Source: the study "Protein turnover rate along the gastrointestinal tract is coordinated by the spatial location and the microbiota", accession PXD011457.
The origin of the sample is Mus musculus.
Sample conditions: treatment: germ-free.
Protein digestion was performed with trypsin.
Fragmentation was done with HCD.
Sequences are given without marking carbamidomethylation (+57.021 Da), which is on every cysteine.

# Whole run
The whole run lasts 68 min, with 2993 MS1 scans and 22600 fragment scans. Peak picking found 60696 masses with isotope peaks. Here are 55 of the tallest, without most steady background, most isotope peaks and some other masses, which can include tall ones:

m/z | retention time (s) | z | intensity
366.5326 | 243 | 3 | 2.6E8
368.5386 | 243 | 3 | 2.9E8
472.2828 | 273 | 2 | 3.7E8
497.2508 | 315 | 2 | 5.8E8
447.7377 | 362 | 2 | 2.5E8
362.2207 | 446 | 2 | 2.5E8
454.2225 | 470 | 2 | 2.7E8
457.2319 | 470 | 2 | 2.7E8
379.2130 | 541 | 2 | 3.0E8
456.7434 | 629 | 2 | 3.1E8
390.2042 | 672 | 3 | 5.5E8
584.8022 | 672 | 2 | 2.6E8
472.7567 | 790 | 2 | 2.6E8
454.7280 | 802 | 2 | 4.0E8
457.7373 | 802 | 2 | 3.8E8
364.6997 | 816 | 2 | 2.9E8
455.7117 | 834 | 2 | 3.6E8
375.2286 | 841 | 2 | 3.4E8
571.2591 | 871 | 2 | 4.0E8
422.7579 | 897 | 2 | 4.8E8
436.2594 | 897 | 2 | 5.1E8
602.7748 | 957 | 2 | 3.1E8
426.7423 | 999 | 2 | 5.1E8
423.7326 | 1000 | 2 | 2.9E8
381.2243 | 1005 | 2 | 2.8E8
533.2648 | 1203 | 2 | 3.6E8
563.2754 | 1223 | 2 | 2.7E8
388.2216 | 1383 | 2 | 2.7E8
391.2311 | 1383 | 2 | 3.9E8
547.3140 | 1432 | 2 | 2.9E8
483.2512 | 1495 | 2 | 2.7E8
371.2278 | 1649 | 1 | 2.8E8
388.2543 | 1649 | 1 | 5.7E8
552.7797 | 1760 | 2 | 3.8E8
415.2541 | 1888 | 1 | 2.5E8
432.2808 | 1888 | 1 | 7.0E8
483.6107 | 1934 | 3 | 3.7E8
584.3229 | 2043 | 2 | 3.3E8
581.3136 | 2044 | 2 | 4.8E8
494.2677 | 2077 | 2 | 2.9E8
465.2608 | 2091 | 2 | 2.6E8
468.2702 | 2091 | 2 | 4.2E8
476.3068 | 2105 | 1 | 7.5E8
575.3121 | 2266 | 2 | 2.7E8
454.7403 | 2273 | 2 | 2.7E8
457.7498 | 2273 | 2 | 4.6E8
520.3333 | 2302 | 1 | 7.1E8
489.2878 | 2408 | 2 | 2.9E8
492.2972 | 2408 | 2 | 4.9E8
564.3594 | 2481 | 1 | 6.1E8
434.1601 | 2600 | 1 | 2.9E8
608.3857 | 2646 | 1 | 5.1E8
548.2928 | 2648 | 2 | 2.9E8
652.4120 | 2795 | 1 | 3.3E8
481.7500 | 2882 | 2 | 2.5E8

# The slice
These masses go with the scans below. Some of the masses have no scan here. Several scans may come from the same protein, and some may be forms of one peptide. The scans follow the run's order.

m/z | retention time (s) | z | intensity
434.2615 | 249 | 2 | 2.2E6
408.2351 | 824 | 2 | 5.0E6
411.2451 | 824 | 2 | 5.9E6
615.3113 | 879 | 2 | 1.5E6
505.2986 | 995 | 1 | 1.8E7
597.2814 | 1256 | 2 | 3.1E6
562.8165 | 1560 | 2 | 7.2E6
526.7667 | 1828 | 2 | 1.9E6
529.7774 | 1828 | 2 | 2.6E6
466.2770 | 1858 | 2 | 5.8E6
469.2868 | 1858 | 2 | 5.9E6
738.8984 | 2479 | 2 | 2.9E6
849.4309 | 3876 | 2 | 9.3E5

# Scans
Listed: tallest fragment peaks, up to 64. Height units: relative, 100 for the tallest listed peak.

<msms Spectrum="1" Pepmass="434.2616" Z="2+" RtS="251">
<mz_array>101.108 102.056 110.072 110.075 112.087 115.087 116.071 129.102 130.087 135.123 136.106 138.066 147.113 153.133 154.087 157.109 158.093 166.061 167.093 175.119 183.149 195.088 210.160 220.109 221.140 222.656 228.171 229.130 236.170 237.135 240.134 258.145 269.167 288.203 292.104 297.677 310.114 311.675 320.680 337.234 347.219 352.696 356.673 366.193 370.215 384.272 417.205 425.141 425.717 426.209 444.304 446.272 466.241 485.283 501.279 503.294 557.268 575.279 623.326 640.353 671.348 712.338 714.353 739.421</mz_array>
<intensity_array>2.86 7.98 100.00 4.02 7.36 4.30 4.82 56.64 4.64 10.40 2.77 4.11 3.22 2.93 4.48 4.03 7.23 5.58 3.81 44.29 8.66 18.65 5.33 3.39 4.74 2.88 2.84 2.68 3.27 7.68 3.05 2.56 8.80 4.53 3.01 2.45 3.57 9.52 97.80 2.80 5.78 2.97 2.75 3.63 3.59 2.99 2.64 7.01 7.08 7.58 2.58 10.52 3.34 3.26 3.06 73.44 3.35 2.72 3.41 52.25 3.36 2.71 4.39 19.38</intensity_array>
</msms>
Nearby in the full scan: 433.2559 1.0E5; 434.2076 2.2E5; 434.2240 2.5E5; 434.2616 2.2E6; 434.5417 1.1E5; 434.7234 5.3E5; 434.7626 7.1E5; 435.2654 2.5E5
Best hit: KVHGSLAR
Estimated confidence: 99%
Source protein: Ubiquitin-like FUBI-ribosomal protein eS30 fusion protein (Fau, P62862)
Ions assigned: 101.11: a_1, 110.07: Imm-H, 112.09: Imm-R-NH3, 157.11: y_1-H2O, 158.09: y_1-NH3, 167.09: internal HG-CO, 175.12: y_1, 195.09: internal HG, 210.16: b_2-H2O, 228.17: b_2, 229.13: y_2-NH3, 237.14: internal VH, 240.13: internal GSL-H2O, 258.15: internal GSL, 311.68: y_6-H2O++, 320.68: y_6++, 337.23: a_3, 347.22: b_3-H2O, 370.22: y_7++, 446.27: y_4, 485.28: y_5-H2O, 503.29: y_5, 623.33: y_6-NH3, 640.35: y_6, 739.42: y_7

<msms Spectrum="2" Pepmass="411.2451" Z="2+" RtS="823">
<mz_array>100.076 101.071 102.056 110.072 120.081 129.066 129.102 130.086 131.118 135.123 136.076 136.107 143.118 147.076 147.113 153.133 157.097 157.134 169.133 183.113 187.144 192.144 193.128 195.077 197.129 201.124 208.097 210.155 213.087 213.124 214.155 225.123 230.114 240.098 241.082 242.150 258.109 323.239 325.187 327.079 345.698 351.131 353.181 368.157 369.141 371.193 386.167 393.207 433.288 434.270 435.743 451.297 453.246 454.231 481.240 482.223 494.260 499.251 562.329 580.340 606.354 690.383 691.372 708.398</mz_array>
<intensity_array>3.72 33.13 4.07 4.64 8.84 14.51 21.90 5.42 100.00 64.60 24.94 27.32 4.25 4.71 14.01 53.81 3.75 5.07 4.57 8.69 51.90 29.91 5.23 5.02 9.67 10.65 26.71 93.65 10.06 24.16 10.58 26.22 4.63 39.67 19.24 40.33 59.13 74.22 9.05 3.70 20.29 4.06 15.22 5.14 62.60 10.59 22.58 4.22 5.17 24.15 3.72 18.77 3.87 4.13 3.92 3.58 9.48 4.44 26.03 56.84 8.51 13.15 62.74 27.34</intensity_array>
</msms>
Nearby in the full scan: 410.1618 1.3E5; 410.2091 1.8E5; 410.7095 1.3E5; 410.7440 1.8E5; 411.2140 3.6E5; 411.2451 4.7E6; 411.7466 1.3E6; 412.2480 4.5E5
Best hit: LQEQLGK(+6)
Estimated confidence: 99%
Source protein: Ribosome-binding protein 1 (Rrbp1, Q99PL5)
Ions assigned: 101.07: Imm-Q, 102.06: Imm-E, 135.12: y_1-H2O, 136.11: y_1-NH3, 153.13: y_1, 192.14: y_2-H2O, 193.13: y_2-NH3, 210.16: y_2, 214.16: a_2, 225.12: b_2-NH3, 230.11: internal QE-CO, 240.10: internal QE-H2O, 242.15: b_2, 258.11: internal QE, 323.24: y_3, 345.70: y_6-H2O++, 353.18: b_3-H2O, 368.16: internal QEQ-H2O, 371.19: b_3, 386.17: internal QEQ, 433.29: y_4-H2O, 434.27: y_4-NH3, 451.30: y_4, 481.24: b_4-H2O, 482.22: b_4-NH3, 499.25: b_4, 562.33: y_5-H2O, 580.34: y_5, 690.38: y_6-H2O, 691.37: y_6-NH3, 708.40: y_6

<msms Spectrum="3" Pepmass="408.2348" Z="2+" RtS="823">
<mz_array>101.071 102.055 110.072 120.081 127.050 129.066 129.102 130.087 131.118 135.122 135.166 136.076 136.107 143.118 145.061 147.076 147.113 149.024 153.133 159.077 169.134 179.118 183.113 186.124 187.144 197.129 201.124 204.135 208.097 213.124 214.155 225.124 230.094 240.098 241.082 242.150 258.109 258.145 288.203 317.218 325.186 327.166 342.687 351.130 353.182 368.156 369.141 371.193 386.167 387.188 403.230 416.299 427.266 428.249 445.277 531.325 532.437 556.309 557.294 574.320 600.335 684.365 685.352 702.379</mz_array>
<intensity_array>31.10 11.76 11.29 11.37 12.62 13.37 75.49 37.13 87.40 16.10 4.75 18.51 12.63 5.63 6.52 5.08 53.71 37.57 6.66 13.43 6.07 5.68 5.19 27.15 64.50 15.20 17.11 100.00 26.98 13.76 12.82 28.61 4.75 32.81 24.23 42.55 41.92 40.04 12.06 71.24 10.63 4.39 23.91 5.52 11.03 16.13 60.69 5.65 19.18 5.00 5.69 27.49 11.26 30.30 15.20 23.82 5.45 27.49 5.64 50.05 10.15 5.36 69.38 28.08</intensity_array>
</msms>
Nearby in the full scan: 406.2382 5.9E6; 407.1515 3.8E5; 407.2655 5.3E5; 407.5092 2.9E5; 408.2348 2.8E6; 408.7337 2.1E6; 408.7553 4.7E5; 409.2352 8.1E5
Relative to scan 2, the neutral mass is about 6.02 Da lighter. The peaks in common include scan 2's b_2 and b_3. Moved by the same mass: that scan's y_1 to 147.11, y_2 to 204.14, y_3 to 317.22, y_4 to 445.28, y_5 to 574.32.
Best hit: LQEQLGK
Estimated confidence: 99%
Source protein: Ribosome-binding protein 1 (Rrbp1, Q99PL5)
Ions assigned: 101.07: Imm-Q, 102.06: Imm-E, 129.10: y_1-H2O, 130.09: y_1-NH3, 147.11: y_1, 186.12: y_2-H2O, 204.14: y_2, 214.16: a_2, 225.12: b_2-NH3, 240.10: internal QE-H2O, 242.15: b_2, 258.11: internal QE, 317.22: y_3, 342.69: y_6-H2O++, 353.18: b_3-H2O, 368.16: internal QEQ-H2O, 371.19: b_3, 386.17: internal QEQ, 427.27: y_4-H2O, 428.25: y_4-NH3, 445.28: y_4, 556.31: y_5-H2O, 557.29: y_5-NH3, 574.32: y_5, 684.37: y_6-H2O, 685.35: y_6-NH3, 702.38: y_6

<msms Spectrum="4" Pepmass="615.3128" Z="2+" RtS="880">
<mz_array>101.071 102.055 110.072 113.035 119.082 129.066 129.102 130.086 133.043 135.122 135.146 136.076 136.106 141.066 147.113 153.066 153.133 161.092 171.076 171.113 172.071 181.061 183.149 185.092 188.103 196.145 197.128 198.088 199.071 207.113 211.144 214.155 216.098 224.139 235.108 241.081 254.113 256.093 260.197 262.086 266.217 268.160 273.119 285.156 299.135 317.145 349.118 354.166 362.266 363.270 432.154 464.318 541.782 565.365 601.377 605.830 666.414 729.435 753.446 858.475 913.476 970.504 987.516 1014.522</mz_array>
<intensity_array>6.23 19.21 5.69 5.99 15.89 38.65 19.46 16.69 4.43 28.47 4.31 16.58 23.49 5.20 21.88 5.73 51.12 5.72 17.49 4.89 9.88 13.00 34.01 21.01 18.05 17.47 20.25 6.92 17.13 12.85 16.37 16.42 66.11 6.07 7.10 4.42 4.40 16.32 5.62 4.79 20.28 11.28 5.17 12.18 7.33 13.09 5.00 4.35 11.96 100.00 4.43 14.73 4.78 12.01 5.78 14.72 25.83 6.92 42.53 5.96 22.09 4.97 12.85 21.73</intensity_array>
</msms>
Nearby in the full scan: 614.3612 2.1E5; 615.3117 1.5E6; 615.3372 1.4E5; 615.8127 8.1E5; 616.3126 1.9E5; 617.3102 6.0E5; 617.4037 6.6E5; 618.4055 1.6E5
Best hit: TNTCSTTTPLK(+6)
Estimated confidence: 99%
Source protein: EP1 (Lypd8l, Q6YI28)
Ions assigned: 133.04: Imm-C(cam), 135.12: y_1-H2O, 136.11: y_1-NH3, 153.13: y_1, 183.15: internal PL-CO, 188.10: a_2, 198.09: b_2-H2O, 199.07: b_2-NH3, 211.14: internal PL, 216.10: b_2, 262.09: internal TC, 266.22: y_2, 299.14: b_3-H2O, 317.15: b_3, 349.12: internal TCS, 363.27: y_3, 464.32: y_4, 565.37: y_5, 666.41: y_6, 753.45: y_7, 913.48: y_8, 1014.52: y_9

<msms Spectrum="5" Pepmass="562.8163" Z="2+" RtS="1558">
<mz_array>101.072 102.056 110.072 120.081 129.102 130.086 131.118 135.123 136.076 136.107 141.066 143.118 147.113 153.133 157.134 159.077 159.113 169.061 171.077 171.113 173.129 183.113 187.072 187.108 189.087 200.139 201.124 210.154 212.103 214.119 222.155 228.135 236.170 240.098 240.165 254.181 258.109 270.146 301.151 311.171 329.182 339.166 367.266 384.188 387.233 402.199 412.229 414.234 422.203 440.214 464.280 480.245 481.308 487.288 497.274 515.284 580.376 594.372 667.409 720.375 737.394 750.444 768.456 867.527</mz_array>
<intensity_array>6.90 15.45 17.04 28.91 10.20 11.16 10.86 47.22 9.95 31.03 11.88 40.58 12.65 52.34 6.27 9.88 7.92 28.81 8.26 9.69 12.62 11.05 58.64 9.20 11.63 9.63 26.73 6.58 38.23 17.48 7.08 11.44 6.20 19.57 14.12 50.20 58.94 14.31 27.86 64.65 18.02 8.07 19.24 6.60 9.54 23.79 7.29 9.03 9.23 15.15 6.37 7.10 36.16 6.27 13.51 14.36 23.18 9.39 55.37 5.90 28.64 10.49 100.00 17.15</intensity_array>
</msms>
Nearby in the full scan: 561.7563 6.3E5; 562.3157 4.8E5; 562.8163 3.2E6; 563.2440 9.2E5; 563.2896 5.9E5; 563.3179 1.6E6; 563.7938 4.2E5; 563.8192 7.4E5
Best hit: EGAVTSVNLTK(+6)
Estimated confidence: 99%
Source protein: Aminoacylase-1 (Acy1, Q99JW2)
Ions assigned: 102.06: a_1, 135.12: y_1-H2O, 136.11: y_1-NH3, 143.12: internal AV-CO, 153.13: y_1, 159.08: a_2, 159.11: internal SV-CO, 169.06: b_2-H2O, 171.08: internal TS-H2O, 171.11: internal AV, 173.13: internal VT-CO, 183.11: internal VT-H2O, 187.07: b_2, 187.11: internal SV, 189.09: internal TS, 200.14: internal NL-CO, 201.12: internal VT, 214.12: internal VN, 228.14: internal NL, 236.17: y_2-H2O, 240.10: b_3-H2O, 254.18: y_2, 258.11: b_3, 301.15: internal SVN, 311.17: internal NLT-H2O, 329.18: internal NLT, 339.17: b_4-H2O, 367.27: y_3, 402.20: internal TSVN, 414.23: internal SVNL, 440.21: b_5-H2O, 464.28: y_4-NH3, 481.31: y_4, 580.38: y_5, 667.41: y_6, 750.44: y_7-H2O, 768.46: y_7, 867.53: y_8

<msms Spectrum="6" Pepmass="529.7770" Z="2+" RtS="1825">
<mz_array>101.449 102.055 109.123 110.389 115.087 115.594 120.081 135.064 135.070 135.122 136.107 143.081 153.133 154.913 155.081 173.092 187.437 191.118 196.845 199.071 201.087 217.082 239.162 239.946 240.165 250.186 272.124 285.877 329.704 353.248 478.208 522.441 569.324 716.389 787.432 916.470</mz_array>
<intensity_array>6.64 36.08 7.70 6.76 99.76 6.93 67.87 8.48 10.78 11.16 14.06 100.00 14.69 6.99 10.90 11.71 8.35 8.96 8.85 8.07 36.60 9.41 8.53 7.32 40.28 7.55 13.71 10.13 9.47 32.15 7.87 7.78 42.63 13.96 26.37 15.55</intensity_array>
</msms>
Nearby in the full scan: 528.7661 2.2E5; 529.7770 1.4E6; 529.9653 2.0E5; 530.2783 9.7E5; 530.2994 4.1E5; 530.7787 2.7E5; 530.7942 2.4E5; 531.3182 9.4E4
Best hit: AAEAFSELSK(+6)
Estimated confidence: 99%
Source protein: Epidermal growth factor receptor kinase substrate 8 (Eps8, Q08509)
Ions assigned: 102.06: Imm-E, 115.09: a_2, 120.08: Imm-F, 135.12: y_1-H2O, 136.11: y_1-NH3, 143.08: b_2, 153.13: y_1, 173.09: internal AE-CO, 199.07: internal SE-H2O, 201.09: internal AE, 217.08: internal SE, 240.17: y_2, 272.12: b_3, 353.25: y_3, 569.32: y_5, 716.39: y_6, 787.43: y_7, 916.47: y_8

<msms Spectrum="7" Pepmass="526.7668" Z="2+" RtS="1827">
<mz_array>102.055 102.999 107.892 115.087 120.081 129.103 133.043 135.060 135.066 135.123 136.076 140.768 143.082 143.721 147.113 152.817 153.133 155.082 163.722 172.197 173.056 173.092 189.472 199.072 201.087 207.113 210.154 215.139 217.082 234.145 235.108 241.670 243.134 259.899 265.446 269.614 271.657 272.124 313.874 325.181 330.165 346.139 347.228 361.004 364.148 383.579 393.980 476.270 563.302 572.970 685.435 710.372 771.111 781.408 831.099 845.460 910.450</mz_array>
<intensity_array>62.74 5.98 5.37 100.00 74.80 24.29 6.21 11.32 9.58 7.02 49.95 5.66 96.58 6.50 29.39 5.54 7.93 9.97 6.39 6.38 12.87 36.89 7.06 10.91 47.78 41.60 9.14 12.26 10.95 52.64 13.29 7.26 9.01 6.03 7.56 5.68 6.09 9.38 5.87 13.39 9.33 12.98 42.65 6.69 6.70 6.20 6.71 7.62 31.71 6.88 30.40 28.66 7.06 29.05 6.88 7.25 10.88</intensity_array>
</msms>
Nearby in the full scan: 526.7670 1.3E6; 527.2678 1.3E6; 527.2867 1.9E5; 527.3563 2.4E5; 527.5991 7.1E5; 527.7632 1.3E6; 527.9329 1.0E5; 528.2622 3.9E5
Compared with scan 6, this peptide measures about 6.02 Da lighter. Shared peaks include that scan's b_2 and b_3. Moved by the same mass: that scan's y_1 to 147.11, y_2 to 234.15, y_3 to 347.23, y_5 to 563.30, y_6 to 710.37.
Best hit: AAEAFSELSK
Estimated confidence: 99%
Source protein: Epidermal growth factor receptor kinase substrate 8 (Eps8, Q08509)
Ions assigned: 102.06: Imm-E, 115.09: a_2, 120.08: Imm-F, 129.10: y_1-H2O, 143.08: b_2, 147.11: y_1, 173.09: internal AE-CO, 199.07: internal SE-H2O, 201.09: internal AE, 207.11: internal FS-CO, 215.14: internal EL-CO, 217.08: internal SE, 234.15: y_2, 235.11: internal FS, 243.13: internal EL, 272.12: b_3, 330.17: internal SEL, 346.14: internal FSE-H2O, 347.23: y_3, 364.15: internal FSE, 476.27: y_4, 563.30: y_5, 710.37: y_6, 781.41: y_7, 910.45: y_8

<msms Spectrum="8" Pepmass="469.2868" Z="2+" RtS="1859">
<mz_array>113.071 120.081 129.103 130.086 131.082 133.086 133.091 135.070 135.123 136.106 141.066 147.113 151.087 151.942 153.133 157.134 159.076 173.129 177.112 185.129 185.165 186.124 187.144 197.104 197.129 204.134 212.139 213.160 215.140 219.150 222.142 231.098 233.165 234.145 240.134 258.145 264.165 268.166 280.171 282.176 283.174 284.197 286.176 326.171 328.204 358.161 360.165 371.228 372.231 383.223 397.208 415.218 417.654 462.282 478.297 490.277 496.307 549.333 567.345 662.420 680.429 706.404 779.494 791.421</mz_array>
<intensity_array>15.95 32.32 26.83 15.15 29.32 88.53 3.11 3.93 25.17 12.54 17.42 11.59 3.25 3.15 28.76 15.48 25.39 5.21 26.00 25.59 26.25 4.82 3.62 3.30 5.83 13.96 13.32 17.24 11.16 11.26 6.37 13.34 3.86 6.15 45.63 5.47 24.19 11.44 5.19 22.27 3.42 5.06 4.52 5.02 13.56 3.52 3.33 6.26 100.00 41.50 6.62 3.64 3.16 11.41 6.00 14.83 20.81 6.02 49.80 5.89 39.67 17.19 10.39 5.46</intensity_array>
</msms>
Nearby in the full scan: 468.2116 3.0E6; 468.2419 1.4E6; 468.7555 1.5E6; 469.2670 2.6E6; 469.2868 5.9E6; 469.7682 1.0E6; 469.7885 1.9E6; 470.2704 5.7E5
Best hit: GTVLALTEK(+6)
Estimated confidence: 99%
Source protein: Thioredoxin domain-containing protein 5 (Txndc5, Q91W90)
Ions assigned: 131.08: a_2, 135.12: y_1-H2O, 136.11: y_1-NH3, 141.07: b_2-H2O, 153.13: y_1, 159.08: b_2, 240.13: b_3-H2O, 258.15: b_3, 264.17: y_2-H2O, 268.17: internal ALT-H2O, 282.18: y_2, 284.20: internal VLA, 286.18: internal ALT, 371.23: b_4, 383.22: y_3, 415.22: internal ALTE, 478.30: y_4-H2O, 496.31: y_4, 549.33: y_5-H2O, 567.35: y_5, 662.42: y_6-H2O, 680.43: y_6, 779.49: y_7

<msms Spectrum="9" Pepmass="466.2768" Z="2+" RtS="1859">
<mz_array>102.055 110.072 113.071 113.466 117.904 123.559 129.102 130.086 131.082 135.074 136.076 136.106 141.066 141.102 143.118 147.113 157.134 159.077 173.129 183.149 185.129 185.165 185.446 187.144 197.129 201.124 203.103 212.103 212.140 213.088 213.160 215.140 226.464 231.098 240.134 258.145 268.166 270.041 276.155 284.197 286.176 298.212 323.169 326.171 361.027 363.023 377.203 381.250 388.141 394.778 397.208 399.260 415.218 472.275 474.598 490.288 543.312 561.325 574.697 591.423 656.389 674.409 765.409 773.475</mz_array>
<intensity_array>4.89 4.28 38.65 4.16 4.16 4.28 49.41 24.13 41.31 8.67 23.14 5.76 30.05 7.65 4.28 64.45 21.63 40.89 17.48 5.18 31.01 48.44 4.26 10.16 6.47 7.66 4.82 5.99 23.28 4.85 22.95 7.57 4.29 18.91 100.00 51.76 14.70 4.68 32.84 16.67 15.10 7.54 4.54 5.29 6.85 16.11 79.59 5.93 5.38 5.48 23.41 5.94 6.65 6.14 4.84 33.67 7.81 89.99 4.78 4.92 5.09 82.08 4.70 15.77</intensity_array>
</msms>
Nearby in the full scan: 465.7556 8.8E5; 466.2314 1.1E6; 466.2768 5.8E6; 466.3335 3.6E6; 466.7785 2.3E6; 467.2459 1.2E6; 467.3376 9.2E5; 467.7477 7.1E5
Relative to scan 8, this peptide measures about 6.02 Da lighter. The peaks in common include scan 8's b_2 and b_3. Moved by the same mass: that scan's y_1 to 147.11, y_2 to 276.16, y_3 to 377.20, y_4 to 490.29, y_5 to 561.33.
Best hit: GTVLALTEK
Estimated confidence: 99%
Source protein: Thioredoxin domain-containing protein 5 (Txndc5, Q91W90)
Ions assigned: 102.06: Imm-E, 129.10: y_1-H2O, 130.09: y_1-NH3, 131.08: a_2, 141.07: b_2-H2O, 147.11: y_1, 157.13: internal LA-CO, 159.08: b_2, 173.13: internal TV-CO, 185.13: internal LA, 185.17: internal VL-CO, 187.14: internal LT-CO, 197.13: internal LT-H2O, 201.12: internal TV, 203.10: internal TE-CO, 213.09: internal TE-H2O, 213.16: internal VL, 215.14: internal LT, 231.10: internal TE, 240.13: b_3-H2O, 258.15: b_3, 268.17: internal ALT-H2O, 276.16: y_2, 284.20: internal VLA, 286.18: internal ALT, 298.21: internal LAL, 377.20: y_3, 399.26: internal LALT, 415.22: internal ALTE, 472.28: y_4-H2O, 490.29: y_4, 543.31: y_5-H2O, 561.33: y_5, 674.41: y_6, 773.48: y_7

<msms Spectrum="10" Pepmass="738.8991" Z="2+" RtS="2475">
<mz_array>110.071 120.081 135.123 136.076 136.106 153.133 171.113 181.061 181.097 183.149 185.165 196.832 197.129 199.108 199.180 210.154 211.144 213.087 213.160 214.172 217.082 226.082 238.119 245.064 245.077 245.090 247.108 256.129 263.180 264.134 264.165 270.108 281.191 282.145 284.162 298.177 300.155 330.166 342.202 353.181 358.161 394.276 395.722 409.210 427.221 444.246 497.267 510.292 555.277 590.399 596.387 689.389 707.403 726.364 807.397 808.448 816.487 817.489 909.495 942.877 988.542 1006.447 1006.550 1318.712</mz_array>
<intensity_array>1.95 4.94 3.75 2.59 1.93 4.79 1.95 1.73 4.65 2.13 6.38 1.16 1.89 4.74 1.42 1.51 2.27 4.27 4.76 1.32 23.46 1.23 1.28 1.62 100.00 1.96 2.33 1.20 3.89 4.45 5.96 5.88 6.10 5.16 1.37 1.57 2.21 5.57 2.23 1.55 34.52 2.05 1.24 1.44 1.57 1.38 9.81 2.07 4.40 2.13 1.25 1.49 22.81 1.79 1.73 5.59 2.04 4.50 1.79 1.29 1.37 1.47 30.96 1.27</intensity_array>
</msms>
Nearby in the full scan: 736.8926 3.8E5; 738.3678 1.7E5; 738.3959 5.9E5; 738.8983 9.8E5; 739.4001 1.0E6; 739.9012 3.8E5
Best hit: DEILPTTPISEQK(+6)
Estimated confidence: 99%
Source protein: Small ribosomal subunit protein uS3 (Rps3, P62908)
Ions assigned: 135.12: y_1-H2O, 136.11: y_1-NH3, 153.13: y_1, 171.11: internal PT-CO, 181.10: internal PT-H2O, 183.15: internal LP-CO, 199.11: internal PT, 211.14: internal LP, 217.08: a_2, 245.08: b_2, 263.18: y_2-H2O, 264.17: y_2-NH3, 281.19: y_2, 282.15: internal PTT-H2O, 298.18: internal PIS, 300.16: internal PTT, 330.17: a_3, 358.16: b_3, 395.72: y_7-H2O++, 427.22: internal PISE, 497.27: y_4, 510.29: internal PTTPI, 555.28: internal PISEQ, 689.39: y_6-H2O, 707.40: y_6, 808.45: y_7, 909.50: y_8, 988.54: y_9-H2O, 1006.55: y_9

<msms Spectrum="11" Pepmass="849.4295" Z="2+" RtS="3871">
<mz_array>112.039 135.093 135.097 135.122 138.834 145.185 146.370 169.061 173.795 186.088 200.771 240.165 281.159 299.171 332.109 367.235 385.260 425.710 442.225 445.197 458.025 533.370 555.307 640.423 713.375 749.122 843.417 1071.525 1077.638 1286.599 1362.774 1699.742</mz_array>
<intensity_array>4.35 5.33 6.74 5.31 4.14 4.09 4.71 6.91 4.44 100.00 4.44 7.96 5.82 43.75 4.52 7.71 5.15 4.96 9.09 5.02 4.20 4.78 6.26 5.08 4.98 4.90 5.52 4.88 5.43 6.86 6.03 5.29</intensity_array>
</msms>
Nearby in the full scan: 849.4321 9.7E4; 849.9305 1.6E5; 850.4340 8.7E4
Best hit: ANLISEDIESAISDSK(+6)
Estimated confidence: 90%
Source protein: Epidermal growth factor receptor kinase substrate 8 (Eps8, Q08509)
Ions assigned: 135.12: y_1-H2O, 169.06: b_2-NH3, 186.09: b_2, 240.17: y_2, 281.16: b_3-H2O, 299.17: b_3, 332.11: internal SED, 442.23: y_4, 555.31: y_5, 713.38: y_7, 1286.60: y_12

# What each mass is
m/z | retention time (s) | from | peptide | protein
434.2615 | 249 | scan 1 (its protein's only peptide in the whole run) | KVHGSLAR | Fau (rests on one peptide)
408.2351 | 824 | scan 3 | LQEQLGK | Rrbp1
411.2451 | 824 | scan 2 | LQEQLGK(+6) | Rrbp1
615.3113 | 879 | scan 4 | TNTCSTTTPLK(+6) | Lypd8l
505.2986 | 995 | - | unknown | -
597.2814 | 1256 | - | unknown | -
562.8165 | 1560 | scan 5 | EGAVTSVNLTK(+6) | Acy1
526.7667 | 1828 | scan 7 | AAEAFSELSK | Eps8
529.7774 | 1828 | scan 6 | AAEAFSELSK(+6) | Eps8
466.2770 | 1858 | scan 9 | GTVLALTEK | Txndc5
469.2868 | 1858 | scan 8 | GTVLALTEK(+6) | Txndc5
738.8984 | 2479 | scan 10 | DEILPTTPISEQK(+6) | Rps3
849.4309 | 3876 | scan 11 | ANLISEDIESAISDSK(+6) | Eps8

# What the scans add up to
- Scans 6, 7 and 11: 2 peptides of Epidermal growth factor receptor kinase substrate 8 (Eps8, Q08509). These scans cover residues 173-188 and 290-299 of its 821 residues.